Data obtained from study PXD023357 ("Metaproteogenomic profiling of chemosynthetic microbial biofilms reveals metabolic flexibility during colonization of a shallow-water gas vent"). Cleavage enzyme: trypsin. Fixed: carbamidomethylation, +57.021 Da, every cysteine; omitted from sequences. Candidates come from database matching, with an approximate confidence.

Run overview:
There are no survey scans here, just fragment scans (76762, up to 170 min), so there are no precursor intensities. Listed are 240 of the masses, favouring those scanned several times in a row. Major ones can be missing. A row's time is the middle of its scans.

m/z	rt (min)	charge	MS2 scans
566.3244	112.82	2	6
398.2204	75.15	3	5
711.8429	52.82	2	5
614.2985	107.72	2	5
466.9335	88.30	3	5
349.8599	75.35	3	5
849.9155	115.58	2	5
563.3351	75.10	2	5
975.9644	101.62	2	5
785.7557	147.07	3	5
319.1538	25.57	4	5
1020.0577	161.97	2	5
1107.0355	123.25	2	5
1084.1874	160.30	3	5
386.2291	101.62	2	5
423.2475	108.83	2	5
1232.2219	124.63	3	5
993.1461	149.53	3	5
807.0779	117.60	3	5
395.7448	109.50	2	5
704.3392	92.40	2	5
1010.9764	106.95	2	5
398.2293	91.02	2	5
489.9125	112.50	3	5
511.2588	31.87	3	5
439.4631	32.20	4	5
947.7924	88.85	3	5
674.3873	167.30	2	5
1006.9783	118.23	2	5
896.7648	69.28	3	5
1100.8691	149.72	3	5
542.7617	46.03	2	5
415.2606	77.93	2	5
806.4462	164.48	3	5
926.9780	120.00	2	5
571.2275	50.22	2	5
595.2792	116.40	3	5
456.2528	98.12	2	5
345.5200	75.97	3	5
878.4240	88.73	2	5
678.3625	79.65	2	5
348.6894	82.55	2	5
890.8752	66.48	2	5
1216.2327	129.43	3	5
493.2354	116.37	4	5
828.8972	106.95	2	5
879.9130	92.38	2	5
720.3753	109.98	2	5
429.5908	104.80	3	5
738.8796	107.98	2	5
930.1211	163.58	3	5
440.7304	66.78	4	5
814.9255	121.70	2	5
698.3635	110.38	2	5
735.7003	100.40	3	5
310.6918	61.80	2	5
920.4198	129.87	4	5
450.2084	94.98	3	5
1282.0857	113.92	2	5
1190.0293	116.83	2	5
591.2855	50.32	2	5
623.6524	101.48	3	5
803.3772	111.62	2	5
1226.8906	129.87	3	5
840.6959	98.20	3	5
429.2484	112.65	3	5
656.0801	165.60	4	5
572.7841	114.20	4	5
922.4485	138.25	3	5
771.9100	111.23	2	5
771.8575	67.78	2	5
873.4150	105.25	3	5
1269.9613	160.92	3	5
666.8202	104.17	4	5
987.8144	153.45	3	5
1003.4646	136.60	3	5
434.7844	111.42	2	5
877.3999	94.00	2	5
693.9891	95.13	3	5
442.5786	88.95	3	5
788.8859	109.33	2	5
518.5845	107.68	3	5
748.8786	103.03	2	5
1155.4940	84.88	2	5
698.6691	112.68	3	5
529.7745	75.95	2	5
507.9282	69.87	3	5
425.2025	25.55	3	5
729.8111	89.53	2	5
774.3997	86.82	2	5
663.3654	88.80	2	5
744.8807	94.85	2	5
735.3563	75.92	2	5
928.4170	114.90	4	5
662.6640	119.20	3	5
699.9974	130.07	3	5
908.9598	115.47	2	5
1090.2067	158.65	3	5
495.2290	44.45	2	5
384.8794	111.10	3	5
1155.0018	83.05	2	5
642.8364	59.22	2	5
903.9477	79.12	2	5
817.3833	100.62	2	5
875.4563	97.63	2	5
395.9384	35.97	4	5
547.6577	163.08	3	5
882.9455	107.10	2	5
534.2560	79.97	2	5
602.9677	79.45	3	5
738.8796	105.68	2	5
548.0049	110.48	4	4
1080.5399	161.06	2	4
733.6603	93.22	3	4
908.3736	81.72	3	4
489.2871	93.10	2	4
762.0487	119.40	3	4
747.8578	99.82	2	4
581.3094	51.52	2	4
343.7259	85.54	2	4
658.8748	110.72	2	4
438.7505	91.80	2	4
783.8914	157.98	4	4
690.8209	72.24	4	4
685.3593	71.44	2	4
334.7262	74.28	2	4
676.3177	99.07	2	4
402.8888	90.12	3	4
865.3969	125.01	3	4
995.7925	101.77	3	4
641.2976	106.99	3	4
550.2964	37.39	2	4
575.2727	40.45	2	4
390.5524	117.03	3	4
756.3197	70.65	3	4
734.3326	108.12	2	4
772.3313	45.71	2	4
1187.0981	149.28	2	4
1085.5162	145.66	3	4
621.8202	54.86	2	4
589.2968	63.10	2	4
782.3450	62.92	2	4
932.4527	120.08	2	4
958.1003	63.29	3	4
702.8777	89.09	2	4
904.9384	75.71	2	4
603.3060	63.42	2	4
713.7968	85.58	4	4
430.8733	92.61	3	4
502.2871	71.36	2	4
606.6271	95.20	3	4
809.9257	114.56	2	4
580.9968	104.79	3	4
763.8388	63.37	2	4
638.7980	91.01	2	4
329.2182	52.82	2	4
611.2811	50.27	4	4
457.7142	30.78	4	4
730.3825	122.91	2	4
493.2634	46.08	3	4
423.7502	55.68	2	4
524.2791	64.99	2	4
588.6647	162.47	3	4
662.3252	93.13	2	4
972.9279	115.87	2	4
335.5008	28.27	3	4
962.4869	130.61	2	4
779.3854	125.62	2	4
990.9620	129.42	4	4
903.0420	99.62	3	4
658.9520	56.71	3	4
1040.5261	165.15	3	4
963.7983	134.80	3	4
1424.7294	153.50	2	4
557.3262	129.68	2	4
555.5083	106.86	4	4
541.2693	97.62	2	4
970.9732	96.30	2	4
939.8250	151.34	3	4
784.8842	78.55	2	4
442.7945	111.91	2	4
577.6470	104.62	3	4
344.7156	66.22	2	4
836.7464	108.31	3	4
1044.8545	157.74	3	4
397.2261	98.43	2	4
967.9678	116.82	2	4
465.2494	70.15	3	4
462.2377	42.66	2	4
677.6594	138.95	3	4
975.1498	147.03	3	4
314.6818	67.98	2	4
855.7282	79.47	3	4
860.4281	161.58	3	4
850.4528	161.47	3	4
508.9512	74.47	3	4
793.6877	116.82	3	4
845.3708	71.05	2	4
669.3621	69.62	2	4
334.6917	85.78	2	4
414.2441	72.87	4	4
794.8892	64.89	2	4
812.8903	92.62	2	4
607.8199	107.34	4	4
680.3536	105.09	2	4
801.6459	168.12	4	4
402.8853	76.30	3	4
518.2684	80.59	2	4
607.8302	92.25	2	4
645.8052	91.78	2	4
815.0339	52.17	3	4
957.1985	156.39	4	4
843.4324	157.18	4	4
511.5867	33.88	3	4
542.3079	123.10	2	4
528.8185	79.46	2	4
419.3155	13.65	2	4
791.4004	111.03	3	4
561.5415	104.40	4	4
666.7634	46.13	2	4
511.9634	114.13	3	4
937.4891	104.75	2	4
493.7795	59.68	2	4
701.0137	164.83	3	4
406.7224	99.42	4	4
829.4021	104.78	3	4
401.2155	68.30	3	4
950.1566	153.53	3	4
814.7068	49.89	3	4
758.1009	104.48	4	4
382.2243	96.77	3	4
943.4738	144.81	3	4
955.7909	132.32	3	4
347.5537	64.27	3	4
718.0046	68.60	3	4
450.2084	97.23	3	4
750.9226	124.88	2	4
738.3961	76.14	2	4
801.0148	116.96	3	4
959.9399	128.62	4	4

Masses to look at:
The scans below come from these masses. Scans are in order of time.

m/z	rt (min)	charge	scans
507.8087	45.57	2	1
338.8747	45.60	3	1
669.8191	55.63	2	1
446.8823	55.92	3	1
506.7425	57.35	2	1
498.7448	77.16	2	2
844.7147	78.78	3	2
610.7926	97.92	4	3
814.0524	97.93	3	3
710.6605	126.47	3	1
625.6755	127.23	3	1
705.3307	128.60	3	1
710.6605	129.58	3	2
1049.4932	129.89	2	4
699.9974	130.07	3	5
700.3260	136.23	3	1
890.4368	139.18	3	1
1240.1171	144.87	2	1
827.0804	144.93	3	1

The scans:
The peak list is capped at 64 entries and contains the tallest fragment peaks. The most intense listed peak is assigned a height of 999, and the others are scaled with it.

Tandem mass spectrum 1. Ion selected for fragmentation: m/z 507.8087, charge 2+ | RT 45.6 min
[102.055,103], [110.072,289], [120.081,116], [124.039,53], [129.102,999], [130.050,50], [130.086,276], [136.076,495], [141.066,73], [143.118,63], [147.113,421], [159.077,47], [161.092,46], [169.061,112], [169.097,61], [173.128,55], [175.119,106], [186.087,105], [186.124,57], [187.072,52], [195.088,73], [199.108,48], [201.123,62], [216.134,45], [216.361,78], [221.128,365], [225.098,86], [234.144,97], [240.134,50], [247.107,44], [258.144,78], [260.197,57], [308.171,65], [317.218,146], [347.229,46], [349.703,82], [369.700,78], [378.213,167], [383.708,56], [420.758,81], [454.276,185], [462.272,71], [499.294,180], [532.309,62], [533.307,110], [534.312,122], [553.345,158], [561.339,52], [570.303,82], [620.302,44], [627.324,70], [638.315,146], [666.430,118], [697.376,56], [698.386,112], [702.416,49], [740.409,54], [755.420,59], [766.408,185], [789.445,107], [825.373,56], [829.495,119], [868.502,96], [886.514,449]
Match: KGYIVHGIK (0.99)
Assignments:
129.10	y1-H2O
136.08	imm Y
886.51	y8
147.11	y1
110.07	imm H
130.09	y1-NH3
454.28	y4
499.29	precursor-NH3++
378.21	b7++
553.35	y5
317.22	y3
829.50	y7
666.43	y6
868.50	b8
349.70	b6++
369.70	b7-NH3++
195.09	HG internal
462.27	b4
308.17	HGI internal
169.10	b2-NH3
755.42	b7
186.12	b2
260.20	y2
561.34	b5

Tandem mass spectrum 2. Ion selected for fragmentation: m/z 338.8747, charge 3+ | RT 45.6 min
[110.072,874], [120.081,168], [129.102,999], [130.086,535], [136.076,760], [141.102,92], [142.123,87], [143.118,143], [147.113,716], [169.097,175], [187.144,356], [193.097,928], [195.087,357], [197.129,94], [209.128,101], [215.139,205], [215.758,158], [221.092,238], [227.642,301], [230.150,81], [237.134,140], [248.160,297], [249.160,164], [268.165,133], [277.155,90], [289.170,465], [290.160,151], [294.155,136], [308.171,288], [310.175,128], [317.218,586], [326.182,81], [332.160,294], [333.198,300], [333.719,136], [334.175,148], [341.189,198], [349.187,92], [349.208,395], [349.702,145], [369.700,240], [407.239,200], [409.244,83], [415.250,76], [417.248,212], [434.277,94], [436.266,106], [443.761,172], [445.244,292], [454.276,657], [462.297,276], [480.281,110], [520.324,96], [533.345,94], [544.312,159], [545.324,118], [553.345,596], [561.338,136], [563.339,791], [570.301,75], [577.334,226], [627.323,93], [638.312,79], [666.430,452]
The same neutral mass as scan 1, in a different charge state and at about the same time. Shared peaks include that scan's b5, b6++, y1, y3, y4, y5 and y6.
Match: KGYIVHGIK (0.99)
Assignments:
129.10	y1-H2O
193.10	GY-CO internal
110.07	imm H
136.08	imm Y
147.11	y1
454.28	y4
553.35	y5
317.22	y3
130.09	y1-NH3
666.43	y6
195.09	HG internal
227.64	y4++
333.20	precursor-NH3+++
332.16	b3-NH3
445.24	b4-NH3
308.17	HGI internal
369.70	b7-NH3++
221.09	GY internal
407.24	IVHG internal
341.19	b6-NH3++
169.10	b2-NH3
443.76	y8++
249.16	YI-CO internal
544.31	b5-NH3
334.18	GYI internal
349.70	b6++
237.13	VH internal
294.16	VHG internal
561.34	b5
333.72	y6++
436.27	y4-H2O
533.35	a5
349.19	b3
277.16	YI internal
415.25	y7++

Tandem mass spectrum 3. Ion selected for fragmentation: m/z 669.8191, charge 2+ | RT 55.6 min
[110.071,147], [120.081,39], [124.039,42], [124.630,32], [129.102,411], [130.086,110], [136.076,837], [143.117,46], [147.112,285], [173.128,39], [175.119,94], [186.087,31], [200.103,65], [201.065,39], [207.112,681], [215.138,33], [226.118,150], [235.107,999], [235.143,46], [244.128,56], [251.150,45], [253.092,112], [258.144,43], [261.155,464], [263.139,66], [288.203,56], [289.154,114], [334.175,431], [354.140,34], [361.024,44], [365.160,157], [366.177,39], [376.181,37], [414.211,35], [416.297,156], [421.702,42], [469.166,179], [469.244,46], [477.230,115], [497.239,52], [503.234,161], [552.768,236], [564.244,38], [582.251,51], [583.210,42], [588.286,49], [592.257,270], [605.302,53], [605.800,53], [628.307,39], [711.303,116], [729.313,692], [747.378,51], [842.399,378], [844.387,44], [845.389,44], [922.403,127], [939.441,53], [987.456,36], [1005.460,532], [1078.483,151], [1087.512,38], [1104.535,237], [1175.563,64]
Match: YAVYLHDTDNK (0.99)
Assignments:
235.11	b2
136.08	imm Y
729.31	y6
207.11	a2
1005.46	y8
261.16	y2
334.18	b3
129.10	y1-H2O
842.40	y7
147.11	y1
592.26	y5
1104.54	y9
552.77	y9++
469.17	HDTD internal
503.23	y8++
365.16	y6++
1078.48	b9
110.07	imm H
711.30	y6-H2O
477.23	y4
253.09	HD internal
130.09	y1-NH3
263.14	VY internal
1175.56	y10
244.13	y2-NH3
497.24	b4
747.38	b6
588.29	y10++
235.14	VY-CO internal
469.24	a4
251.15	LH internal
421.70	y7++
366.18	LHD internal
1087.51	y9-NH3
376.18	y3
987.46	y8-H2O
414.21	YLH internal
354.14	HDT internal

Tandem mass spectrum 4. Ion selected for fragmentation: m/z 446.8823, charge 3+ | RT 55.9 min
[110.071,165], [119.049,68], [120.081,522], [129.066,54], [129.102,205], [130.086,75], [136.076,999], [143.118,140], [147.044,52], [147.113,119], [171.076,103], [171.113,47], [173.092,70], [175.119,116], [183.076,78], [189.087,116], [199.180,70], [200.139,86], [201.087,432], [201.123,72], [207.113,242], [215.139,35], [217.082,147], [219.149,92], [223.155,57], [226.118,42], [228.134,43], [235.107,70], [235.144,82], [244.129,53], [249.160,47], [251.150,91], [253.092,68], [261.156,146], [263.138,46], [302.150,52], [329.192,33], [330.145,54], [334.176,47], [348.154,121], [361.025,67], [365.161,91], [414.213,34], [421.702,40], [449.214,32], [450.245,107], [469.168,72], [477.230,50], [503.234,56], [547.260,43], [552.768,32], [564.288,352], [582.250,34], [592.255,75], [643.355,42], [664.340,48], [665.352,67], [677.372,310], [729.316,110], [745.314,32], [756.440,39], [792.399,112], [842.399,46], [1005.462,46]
Same neutral mass as scan 3, at another charge and at about the same time. Shared peaks include that scan's y5, y6, y6++, y7, y7++, y8, y8++ and y9++.
Match: YAVYLHDTDNK (0.99)
Assignments:
136.08	imm Y
207.11	a2
129.10	y1-H2O
110.07	imm H
261.16	y2
147.11	y1
729.32	y6
365.16	y6++
592.26	y5
130.09	y1-NH3
469.17	HDTD internal
235.11	b2
503.23	y8++
244.13	y2-NH3
477.23	y4
334.18	b3
842.40	y7
1005.46	y8
421.70	y7++
414.21	YLH internal
552.77	y9++

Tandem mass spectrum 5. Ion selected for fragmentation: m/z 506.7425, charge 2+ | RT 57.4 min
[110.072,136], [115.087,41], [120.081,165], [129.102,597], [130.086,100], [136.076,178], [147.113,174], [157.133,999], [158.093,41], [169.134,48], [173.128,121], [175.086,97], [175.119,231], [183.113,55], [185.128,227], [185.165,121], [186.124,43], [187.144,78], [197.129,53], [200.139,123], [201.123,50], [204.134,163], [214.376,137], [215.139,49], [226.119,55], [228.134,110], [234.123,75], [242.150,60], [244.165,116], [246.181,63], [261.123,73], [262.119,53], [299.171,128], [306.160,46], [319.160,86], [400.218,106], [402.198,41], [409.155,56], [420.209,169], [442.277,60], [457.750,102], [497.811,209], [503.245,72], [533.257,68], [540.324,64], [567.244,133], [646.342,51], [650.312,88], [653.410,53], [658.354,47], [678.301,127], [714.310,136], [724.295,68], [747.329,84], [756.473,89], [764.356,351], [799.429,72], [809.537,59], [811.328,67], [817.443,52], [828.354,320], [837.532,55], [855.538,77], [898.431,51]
Match: AINFM[Oxidation]TN[Deamidated]GK (0.99)
Assignments:
157.13	a2
129.10	y1-H2O
764.36	y7-CH4SO
828.35	y7
185.13	b2
147.11	y1
420.21	y4
120.08	imm F
204.13	y2
714.31	y6
567.24	y5
299.17	b3
130.09	y1-NH3
650.31	y6-CH4SO
319.16	y3
503.25	y5-CH4SO
811.33	y7-NH3
409.16	NFM[Oxidation] internal
186.12	y2-H2O
402.20	y4-H2O

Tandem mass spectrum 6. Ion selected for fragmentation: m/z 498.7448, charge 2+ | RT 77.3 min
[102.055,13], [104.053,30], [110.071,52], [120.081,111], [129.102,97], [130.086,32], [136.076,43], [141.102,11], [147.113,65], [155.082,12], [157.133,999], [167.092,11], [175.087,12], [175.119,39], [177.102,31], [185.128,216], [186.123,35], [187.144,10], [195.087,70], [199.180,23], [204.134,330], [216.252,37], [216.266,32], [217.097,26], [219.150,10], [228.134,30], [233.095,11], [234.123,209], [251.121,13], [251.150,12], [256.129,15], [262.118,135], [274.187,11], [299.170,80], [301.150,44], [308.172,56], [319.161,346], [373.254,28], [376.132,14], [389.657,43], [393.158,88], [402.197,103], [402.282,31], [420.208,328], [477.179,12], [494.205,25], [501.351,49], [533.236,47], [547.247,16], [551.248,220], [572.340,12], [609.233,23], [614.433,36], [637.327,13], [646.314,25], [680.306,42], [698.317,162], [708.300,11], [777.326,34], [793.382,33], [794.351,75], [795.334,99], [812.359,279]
Compared with scan 5, the neutral mass is about 16.00 Da lighter. The peaks in common include scan 5's b2, b3, y1, y2, y3 and y4. Shifted by that mass: that scan's y5 to 551.25, y6 to 698.32, y7 to 812.36.
Match: AINFMTN[Deamidated]GK (0.99)
Assignments:
157.13	a2
319.16	y3
204.13	y2
420.21	y4
812.36	y7
551.25	y5
185.13	b2
234.12	NF-CO internal
698.32	y6
262.12	NF internal
120.08	imm F
402.20	y4-H2O
795.33	y7-NH3
129.10	y1-H2O
393.16	NFM internal
299.17	b3
794.35	y7-H2O
147.11	y1
533.24	y5-H2O
301.15	y3-H2O
680.31	y6-H2O
186.12	y2-H2O
130.09	y1-NH3
228.13	IN internal
104.05	imm M
494.21	NFMT internal
233.10	MT internal

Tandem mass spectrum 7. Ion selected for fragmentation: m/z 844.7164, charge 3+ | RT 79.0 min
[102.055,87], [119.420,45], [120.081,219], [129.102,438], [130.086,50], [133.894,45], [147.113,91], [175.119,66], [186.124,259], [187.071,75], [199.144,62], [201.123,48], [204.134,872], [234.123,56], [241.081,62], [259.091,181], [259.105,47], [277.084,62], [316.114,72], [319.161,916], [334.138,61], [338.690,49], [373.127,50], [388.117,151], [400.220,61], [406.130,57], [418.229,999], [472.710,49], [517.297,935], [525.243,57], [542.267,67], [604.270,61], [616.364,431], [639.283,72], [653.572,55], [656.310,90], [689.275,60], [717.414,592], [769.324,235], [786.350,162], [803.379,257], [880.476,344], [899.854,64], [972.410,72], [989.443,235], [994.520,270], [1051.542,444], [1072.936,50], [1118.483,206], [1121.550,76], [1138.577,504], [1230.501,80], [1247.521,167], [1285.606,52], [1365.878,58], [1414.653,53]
Match: GKNNQNCGEEEMSGNYTVVVDGK with an M+3 precursor (0.90)
Assignments:
418.23	y4
517.30	y5
319.16	y3
204.13	y2
717.41	y7
1138.58	y11
1051.54	y10
129.10	y1-H2O
616.36	y6
880.48	y8
994.52	y9
186.12	b2
259.09	EE internal
147.11	y1
656.31	b6
102.06	imm E
1121.55	y11-NH3
187.07	GE internal
316.11	GEE internal
639.28	b6-NH3
542.27	b5
241.08	EE-H2O internal
199.14	VV internal
400.22	y4-H2O
525.24	b5-NH3
130.09	y1-NH3
201.12	TV internal
259.11	SGN internal

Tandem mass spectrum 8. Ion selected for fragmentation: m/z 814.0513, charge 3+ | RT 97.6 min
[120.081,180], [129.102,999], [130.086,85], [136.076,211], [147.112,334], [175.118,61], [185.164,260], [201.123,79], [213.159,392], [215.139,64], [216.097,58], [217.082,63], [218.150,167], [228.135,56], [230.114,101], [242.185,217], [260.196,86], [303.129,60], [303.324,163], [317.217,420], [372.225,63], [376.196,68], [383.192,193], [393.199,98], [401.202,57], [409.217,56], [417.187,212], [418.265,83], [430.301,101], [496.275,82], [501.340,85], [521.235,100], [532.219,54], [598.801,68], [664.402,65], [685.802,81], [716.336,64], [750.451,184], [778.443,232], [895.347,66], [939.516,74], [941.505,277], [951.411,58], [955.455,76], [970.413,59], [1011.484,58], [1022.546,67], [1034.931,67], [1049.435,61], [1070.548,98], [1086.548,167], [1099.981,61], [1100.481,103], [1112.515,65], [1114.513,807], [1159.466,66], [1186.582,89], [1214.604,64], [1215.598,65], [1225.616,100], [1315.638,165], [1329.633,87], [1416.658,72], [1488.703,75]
Match: IKIEGHCDASGSDEYNYALGLK (0.99)
Assignments:
129.10	y1-H2O
317.22	y3
147.11	y1
941.51	y8
778.44	y7
242.19	b2
136.08	imm Y
1100.48	y20++ isotope
430.30	y4
1070.55	y9
1329.63	y12
260.20	y2
501.34	y5
130.09	y1-NH3
685.80	b13++
1416.66	y13
1034.93	y19-NH3++
664.40	y6
1099.98	y20++
303.13	ASGS internal
970.41	b17++
216.10	ASG internal

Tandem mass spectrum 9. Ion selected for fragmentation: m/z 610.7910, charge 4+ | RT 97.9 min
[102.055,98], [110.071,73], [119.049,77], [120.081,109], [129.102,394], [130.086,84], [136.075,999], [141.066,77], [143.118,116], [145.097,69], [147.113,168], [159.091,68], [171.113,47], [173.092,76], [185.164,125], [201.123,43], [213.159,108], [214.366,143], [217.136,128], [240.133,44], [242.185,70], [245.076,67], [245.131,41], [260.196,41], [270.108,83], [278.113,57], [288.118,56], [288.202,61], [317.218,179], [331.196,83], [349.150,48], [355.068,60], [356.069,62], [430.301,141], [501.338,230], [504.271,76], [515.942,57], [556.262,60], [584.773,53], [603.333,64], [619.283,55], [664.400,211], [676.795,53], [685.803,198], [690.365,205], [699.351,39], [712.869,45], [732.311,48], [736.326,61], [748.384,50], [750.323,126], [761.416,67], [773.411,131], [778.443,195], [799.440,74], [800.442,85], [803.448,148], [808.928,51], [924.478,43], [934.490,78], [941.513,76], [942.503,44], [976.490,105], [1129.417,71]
Same neutral mass as scan 8, in a different charge state and at about the same time. Recurring here: that scan's y1, y2, y3, y4, y5, y6, y7 and y8.
Match: IKIEGHCDASGSDEYNYALGLK (0.99)
Assignments:
136.08	imm Y
129.10	y1-H2O
501.34	y5
664.40	y6
685.80	b13++
778.44	y7
317.22	y3
147.11	y1
430.30	y4
750.32	b14++
143.12	LG-CO internal
102.06	imm E
130.09	y1-NH3
941.51	y8
110.07	imm H
242.19	b2
245.08	DE internal
761.42	y7-NH3
556.26	b10++
278.11	YN internal
619.28	b12-H2O++
676.80	b13-H2O++
584.77	b11++
349.15	NYA internal
171.11	LG internal
924.48	y8-NH3
260.20	y2

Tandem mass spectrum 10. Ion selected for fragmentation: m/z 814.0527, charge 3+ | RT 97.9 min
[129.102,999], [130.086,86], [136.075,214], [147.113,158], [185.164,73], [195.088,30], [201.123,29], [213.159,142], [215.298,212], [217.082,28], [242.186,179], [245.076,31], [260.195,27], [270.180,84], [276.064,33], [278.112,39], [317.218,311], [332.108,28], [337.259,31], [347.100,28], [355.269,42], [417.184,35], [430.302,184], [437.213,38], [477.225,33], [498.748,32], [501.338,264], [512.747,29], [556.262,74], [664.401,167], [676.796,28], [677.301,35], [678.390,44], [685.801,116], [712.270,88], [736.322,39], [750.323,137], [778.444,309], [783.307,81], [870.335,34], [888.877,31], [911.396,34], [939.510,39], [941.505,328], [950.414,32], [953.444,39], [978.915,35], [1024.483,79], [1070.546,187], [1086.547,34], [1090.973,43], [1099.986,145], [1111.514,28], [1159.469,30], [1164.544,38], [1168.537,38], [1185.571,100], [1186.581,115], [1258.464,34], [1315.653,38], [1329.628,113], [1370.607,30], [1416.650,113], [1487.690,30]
Same neutral mass as scan 9, at another charge and at about the same time. The peaks in common include that scan's y1, y2, y3, y4, y5, y6, y7 and y8.
Match: IKIEGHCDASGSDEYNYALGLK (0.99)
Assignments:
129.10	y1-H2O
941.51	y8
317.22	y3
778.44	y7
501.34	y5
136.08	imm Y
1070.55	y9
430.30	y4
242.19	b2
664.40	y6
147.11	y1
1099.99	y20++
750.32	b14++
685.80	b13++
1186.58	y10 isotope
1329.63	y12
1416.65	y13
1185.57	y10
130.09	y1-NH3
1024.48	b9
556.26	b10++
678.39	b6
1090.97	b20++
355.27	b3
953.44	b8
278.11	YN internal
1168.54	b11
437.21	IEGH internal
978.92	y18++
677.30	b13-H2O++ isotope
477.23	b8++
276.06	CD internal
950.41	y17++
337.26	b3-H2O
245.08	DE internal
888.88	b16++
1370.61	b13
1487.69	y14
195.09	GH internal
512.75	b9++
332.11	SDE internal
347.10	CDA internal
1111.51	b10
217.08	DE-CO internal
676.80	b13-H2O++
260.20	y2

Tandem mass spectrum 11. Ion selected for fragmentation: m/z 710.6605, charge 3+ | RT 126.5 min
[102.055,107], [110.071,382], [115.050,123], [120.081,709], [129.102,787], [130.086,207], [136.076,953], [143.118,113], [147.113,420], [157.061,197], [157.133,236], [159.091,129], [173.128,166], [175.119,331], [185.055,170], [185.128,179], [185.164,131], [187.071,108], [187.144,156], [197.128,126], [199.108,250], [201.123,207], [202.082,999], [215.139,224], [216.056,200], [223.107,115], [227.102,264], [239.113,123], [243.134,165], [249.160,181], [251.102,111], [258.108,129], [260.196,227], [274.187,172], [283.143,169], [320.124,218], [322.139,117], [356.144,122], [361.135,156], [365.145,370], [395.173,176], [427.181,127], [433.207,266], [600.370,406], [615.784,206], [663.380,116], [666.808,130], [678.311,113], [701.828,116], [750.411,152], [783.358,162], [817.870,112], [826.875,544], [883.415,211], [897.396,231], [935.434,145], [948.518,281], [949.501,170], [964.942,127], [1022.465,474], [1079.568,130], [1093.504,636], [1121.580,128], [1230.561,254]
Match: SNYISYATHASW[Dioxidation]QWEVR (0.45); alternatively SNYISYATHASWQW[Dioxidation]EVR (0.40)
Assignments for the leading candidate:
202.08	b2
136.08	imm Y
1093.50	y8
826.88	y13++
1022.47	y7
110.07	imm H
365.15	b3
175.12	y1
1230.56	y9
883.42	y14++
201.12	IS internal
615.78	y9++
274.19	y2
185.06	b2-NH3
173.13	IS-CO internal
783.36	y12++
935.43	y6
159.09	imm W
964.94	y15++
239.11	TH internal
322.14	SYA internal
701.83	y11++
223.11	SY-CO internal
817.87	y13-H2O++
251.10	SY internal
102.06	imm E

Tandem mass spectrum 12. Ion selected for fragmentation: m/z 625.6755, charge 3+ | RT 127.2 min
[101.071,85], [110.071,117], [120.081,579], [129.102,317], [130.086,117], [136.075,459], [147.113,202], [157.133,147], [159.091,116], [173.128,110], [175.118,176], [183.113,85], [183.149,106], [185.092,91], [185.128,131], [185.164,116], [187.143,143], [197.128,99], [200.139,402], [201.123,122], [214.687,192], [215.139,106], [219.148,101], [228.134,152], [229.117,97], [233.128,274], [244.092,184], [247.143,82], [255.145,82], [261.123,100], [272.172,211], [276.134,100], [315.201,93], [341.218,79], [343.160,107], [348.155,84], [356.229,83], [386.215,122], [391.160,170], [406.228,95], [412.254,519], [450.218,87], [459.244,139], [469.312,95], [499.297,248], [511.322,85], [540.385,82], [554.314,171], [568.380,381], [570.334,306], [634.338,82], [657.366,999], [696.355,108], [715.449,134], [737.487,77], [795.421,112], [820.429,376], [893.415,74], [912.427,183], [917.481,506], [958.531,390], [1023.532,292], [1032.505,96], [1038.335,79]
Match: KVQIVFQDPYSALNPR (0.99)
Assignments:
657.37	y6
120.08	imm F
917.48	y8
136.08	imm Y
200.14	VQ-CO internal
958.53	b8
568.38	b5
820.43	y7
570.33	y5
233.13	PY-CO internal
499.30	y4
272.17	y2
244.09	QD internal
175.12	y1
391.16	FQD internal
228.13	VQ internal
157.13	AL-CO internal
459.24	y8++
715.45	b6
185.13	AL internal
386.22	y3
219.15	VF-CO internal
261.12	PY internal
276.13	FQ internal
1032.51	y9
469.31	b4
101.07	imm Q
348.16	PYS internal
356.23	b3
247.14	VF internal
540.39	a5
255.15	y2-NH3
341.22	VQI internal

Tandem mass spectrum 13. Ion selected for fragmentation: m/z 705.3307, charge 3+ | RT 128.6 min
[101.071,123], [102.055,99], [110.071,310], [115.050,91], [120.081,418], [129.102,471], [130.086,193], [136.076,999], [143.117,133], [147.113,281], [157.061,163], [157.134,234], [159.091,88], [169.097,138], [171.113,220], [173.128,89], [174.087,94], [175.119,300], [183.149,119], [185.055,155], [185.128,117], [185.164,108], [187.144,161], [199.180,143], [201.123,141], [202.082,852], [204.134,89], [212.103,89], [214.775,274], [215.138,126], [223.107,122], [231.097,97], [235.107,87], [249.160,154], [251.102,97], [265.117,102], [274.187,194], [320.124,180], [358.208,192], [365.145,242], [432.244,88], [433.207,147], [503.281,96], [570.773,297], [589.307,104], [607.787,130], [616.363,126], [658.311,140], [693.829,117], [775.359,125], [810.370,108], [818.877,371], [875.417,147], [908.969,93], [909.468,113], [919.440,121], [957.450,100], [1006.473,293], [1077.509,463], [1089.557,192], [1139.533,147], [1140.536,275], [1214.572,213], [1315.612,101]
Match: SNYISYATHASW[Oxidation]QWEVR (0.70)
Assignments:
136.08	imm Y
202.08	b2
1077.51	y8
818.88	y13++
110.07	imm H
175.12	y1
1006.47	y7
365.15	b3
1214.57	y9
274.19	y2
185.06	b2-NH3
875.42	y14++
201.12	IS internal
658.31	y10++
607.79	y9++
775.36	y12++
101.07	imm Q
223.11	SY-CO internal
919.44	y6
693.83	y11++
810.37	y13-NH3++
589.31	y4
1315.61	y10
102.06	imm E
251.10	SY internal
174.09	a2
173.13	IS-CO internal
159.09	imm W
235.11	YA internal

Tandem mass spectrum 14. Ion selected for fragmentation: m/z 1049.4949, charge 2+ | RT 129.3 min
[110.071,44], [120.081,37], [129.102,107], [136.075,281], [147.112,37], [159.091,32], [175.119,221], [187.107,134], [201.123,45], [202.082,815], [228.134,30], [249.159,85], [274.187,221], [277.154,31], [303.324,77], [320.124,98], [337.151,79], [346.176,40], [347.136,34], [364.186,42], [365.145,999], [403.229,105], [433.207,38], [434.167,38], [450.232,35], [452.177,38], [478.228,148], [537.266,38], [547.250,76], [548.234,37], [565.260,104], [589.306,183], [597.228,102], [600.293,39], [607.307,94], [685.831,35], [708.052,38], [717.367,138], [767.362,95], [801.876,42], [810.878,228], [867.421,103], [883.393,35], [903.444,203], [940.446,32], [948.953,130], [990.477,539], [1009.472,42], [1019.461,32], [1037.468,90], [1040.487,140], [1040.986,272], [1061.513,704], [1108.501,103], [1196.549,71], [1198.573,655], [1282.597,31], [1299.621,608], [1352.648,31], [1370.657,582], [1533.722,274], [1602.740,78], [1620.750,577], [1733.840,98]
Match: SNYISYATHASWQWEVR (0.99)
Assignments:
365.15	b3
202.08	b2
1061.51	y8
1198.57	y9
1299.62	y10
1370.66	y11
1620.75	y13
990.48	y7
136.08	imm Y
1533.72	y12
1040.99	precursor-NH3++
810.88	y13++
175.12	y1
274.19	y2
903.44	y6
589.31	y4
478.23	b4
1040.49	precursor-H2O++
717.37	y5
948.95	y15++
403.23	y3
565.26	b5
867.42	y14++
1108.50	b10
1733.84	y14
767.36	y12++
1037.47	b9
249.16	YI-CO internal
337.15	a3
1602.74	y13-H2O
547.25	b5-H2O
201.12	IS internal
110.07	imm H
364.19	YIS internal
1009.47	a9
801.88	y13-H2O++
346.18	YIS-H2O internal
537.27	a5
548.23	b5-NH3
685.83	y11++
450.23	a4
347.14	b3-H2O
940.45	y15-NH3++
1019.46	b9-H2O
159.09	imm W
1352.65	y11-H2O
277.15	YI internal
1282.60	y10-NH3

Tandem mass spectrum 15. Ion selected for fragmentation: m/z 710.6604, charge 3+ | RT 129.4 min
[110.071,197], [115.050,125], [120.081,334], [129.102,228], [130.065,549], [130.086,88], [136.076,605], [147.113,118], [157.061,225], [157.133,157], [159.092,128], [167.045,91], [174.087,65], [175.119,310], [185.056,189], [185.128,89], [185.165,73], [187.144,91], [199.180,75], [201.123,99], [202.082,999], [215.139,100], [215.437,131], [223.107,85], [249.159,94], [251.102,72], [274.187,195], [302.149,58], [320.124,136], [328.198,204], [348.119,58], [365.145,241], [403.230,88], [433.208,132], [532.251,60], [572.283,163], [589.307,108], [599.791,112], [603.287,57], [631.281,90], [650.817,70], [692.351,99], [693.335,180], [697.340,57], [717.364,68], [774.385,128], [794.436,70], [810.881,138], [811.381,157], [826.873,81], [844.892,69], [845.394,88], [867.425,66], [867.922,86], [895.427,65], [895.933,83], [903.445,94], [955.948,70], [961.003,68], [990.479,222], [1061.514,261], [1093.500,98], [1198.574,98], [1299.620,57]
Match: unassigned

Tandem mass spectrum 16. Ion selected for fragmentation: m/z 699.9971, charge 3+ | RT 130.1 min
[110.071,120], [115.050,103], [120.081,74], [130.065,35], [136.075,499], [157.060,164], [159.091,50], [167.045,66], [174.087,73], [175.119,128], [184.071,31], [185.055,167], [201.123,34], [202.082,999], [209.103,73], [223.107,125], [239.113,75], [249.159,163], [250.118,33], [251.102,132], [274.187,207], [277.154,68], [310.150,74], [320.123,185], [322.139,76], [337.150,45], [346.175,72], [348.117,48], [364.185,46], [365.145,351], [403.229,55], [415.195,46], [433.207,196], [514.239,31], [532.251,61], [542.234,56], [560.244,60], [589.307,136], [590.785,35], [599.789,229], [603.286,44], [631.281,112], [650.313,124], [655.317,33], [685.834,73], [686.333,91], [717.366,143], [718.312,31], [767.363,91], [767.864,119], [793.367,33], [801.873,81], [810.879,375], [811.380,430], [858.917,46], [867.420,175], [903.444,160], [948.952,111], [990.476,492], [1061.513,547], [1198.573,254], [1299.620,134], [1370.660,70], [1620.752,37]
The same neutral mass as scan 14, at another charge. Shared peaks include scan 14's y10, y11, y11++, y12++, y13, y13++, y14++ and y15++.
Match: SNYISYATHASWQWEVR (0.99)
Assignments:
202.08	b2
1061.51	y8
136.08	imm Y
990.48	y7
811.38	y13++ isotope
810.88	y13++
365.15	b3
1198.57	y9
599.79	y9++
274.19	y2
867.42	y14++
185.06	b2-NH3
249.16	YI-CO internal
903.44	y6
717.37	y5
589.31	y4
1299.62	y10
251.10	SY internal
175.12	y1
223.11	SY-CO internal
650.31	y10++
110.07	imm H
767.86	y12++ isotope
948.95	y15++
686.33	y11++ isotope
767.36	y12++
801.87	y13-H2O++
322.14	SYA internal
239.11	TH internal
310.15	ATH internal
685.83	y11++
209.10	HA internal
174.09	a2
346.18	YIS-H2O internal
1370.66	y11
277.15	YI internal
403.23	y3
159.09	imm W
348.12	b3-NH3
415.20	WEV internal
364.19	YIS internal
337.15	a3
1620.75	y13
590.79	y9-H2O++
201.12	IS internal
184.07	b2-H2O

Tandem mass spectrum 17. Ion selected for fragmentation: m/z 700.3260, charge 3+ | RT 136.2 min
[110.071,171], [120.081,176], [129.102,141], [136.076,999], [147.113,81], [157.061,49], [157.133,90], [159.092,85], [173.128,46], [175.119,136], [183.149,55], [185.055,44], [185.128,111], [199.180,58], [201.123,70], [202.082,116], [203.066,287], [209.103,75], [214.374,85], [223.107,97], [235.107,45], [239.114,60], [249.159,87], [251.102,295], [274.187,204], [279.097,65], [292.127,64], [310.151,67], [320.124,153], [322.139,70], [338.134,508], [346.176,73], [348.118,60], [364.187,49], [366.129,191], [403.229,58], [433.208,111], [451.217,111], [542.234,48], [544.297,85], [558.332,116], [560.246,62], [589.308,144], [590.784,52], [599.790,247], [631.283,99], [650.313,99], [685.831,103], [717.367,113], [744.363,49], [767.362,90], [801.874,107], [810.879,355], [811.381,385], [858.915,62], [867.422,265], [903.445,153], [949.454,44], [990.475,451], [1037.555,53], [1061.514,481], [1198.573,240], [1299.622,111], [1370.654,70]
Compared with scan 14, this peptide measures about 0.98 Da heavier. Recurring here: scan 14's y8, y9, y10, y11, y11++, y12++, y13++ and y14++. Moved by the same mass: scan 14's b2 to 203.07, b3 to 366.13.
Match: SN[Deamidated]YISYATHASWQWEVR (0.95)
Assignments:
136.08	imm Y
338.13	a3
1061.51	y8
990.48	y7
811.38	y13++ isotope
810.88	y13++
251.10	SY internal
203.07	b2
867.42	y14++
599.79	y9++
1198.57	y9
274.19	y2
366.13	b3
110.07	imm H
903.45	y6
589.31	y4
175.12	y1
717.37	y5
1299.62	y10
801.87	y13-H2O++
685.83	y11++
650.31	y10++
223.11	SY-CO internal
767.36	y12++
159.09	imm W
209.10	HA internal
346.18	YIS-H2O internal
201.12	IS internal
1370.65	y11
322.14	SYA internal
310.15	ATH internal
279.10	N[Deamidated]Y internal
858.92	y14-NH3++
239.11	TH internal
348.12	b3-H2O
403.23	y3
590.78	y9-H2O++
364.19	YIS internal
173.13	IS-CO internal
235.11	YA internal
185.06	b2-H2O

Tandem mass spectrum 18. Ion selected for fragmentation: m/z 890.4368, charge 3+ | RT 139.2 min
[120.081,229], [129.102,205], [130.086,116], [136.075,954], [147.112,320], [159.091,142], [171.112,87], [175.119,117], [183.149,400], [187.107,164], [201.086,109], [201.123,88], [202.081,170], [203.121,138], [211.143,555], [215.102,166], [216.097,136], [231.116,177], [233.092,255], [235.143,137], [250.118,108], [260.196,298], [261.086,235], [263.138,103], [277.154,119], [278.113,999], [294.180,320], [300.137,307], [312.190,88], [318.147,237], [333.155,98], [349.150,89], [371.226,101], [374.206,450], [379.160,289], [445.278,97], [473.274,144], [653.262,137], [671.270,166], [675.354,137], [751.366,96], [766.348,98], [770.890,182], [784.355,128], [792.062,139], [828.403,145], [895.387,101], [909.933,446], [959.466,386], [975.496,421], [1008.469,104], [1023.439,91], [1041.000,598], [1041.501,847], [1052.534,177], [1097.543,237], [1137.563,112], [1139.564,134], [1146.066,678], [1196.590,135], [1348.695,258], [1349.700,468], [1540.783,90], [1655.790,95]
Match: none found

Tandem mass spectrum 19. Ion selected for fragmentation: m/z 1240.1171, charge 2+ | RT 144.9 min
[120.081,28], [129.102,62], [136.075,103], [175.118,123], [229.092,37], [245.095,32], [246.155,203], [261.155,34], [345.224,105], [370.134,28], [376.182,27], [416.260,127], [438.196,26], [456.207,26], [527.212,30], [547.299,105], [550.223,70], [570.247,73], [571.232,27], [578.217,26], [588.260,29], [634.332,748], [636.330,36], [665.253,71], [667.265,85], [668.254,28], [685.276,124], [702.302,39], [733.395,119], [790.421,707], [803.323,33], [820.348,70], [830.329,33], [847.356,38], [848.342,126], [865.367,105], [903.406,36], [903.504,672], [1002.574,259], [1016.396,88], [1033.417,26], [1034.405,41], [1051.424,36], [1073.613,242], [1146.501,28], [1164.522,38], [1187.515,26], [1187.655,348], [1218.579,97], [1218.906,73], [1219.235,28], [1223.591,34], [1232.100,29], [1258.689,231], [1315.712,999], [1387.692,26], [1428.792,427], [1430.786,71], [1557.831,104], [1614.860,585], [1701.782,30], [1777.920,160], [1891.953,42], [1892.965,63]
Match: SLDGTNNYGELGANAVLGVSMAVAR (0.99)
Assignments:
1315.71	y14
634.33	y6
790.42	y8
903.50	y9
1614.86	y17
1428.79	y15
1187.66	y12
1002.57	y10
1073.61	y11
1258.69	y13
246.16	y2
1777.92	y18
416.26	y4
848.34	b8-NH3
685.28	b7-NH3
175.12	y1
733.40	y7
865.37	b8
547.30	y5
345.22	y3
1557.83	y16
136.08	imm Y
570.25	b6-H2O
1892.97	y19 isotope
1891.95	y19
1034.41	b10-NH3
702.30	b7
1164.52	b11
847.36	b8-H2O
229.09	NN internal
1051.42	b10
588.26	b6
1146.50	b11-H2O
571.23	b6-NH3
1033.42	b10-H2O
456.21	b5-H2O

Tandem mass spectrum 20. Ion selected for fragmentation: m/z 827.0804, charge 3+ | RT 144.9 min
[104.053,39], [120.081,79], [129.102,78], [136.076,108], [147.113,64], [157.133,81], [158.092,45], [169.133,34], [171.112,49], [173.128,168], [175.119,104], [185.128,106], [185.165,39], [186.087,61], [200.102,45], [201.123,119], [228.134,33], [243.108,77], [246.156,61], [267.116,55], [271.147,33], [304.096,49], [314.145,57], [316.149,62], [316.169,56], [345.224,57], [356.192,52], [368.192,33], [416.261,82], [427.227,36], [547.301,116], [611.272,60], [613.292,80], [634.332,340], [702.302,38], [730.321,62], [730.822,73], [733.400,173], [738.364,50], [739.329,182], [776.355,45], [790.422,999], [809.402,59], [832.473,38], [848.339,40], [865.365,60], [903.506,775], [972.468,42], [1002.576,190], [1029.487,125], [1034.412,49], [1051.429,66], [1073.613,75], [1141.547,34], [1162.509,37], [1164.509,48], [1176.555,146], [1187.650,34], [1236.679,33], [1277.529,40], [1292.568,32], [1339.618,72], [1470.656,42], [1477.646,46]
Same neutral mass as scan 19, at another charge and at about the same time. The peaks in common include that scan's y5, y6, y7, y8, y9, y10, y11 and y12.
Match: SLDGTNNYGELGANAVLGVSMAVAR (0.99)
Assignments:
790.42	y8
903.51	y9
634.33	y6
1002.58	y10
733.40	y7
173.13	a2
201.12	b2
547.30	y5
136.08	imm Y
175.12	y1
416.26	y4
243.11	GAN internal
1073.61	y11
1051.43	b10
316.15	b3
186.09	AN internal
246.16	y2
865.37	b8
314.15	GANA internal
345.22	y3
356.19	LGAN internal
171.11	LG internal
1034.41	b10-NH3
1164.51	b11
1477.65	b15
158.09	y1-NH3
848.34	b8-NH3
104.05	imm M
702.30	b7
1187.65	y12
1292.57	b13

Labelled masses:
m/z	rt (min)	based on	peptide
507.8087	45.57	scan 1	KGYIVHGIK
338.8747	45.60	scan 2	KGYIVHGIK
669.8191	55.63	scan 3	YAVYLHDTDNK
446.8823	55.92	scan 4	YAVYLHDTDNK
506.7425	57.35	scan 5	AINFM[Oxidation]TN[Deamidated]GK
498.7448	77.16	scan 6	AINFMTN[Deamidated]GK
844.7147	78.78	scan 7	GKNNQNCGEEEMSGNYTVVVDGK with an M+3 precursor
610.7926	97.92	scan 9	IKIEGHCDASGSDEYNYALGLK
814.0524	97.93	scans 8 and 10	IKIEGHCDASGSDEYNYALGLK
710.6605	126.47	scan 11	SNYISYATHASW[Dioxidation]QWEVR (site uncertain)
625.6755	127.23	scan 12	KVQIVFQDPYSALNPR
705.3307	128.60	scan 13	SNYISYATHASW[Oxidation]QWEVR (uncertain)
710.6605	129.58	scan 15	not assigned
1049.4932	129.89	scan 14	SNYISYATHASWQWEVR
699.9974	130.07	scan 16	SNYISYATHASWQWEVR
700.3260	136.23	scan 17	SN[Deamidated]YISYATHASWQWEVR
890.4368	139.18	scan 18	not assigned
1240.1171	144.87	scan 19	SLDGTNNYGELGANAVLGVSMAVAR
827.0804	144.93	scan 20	SLDGTNNYGELGANAVLGVSMAVAR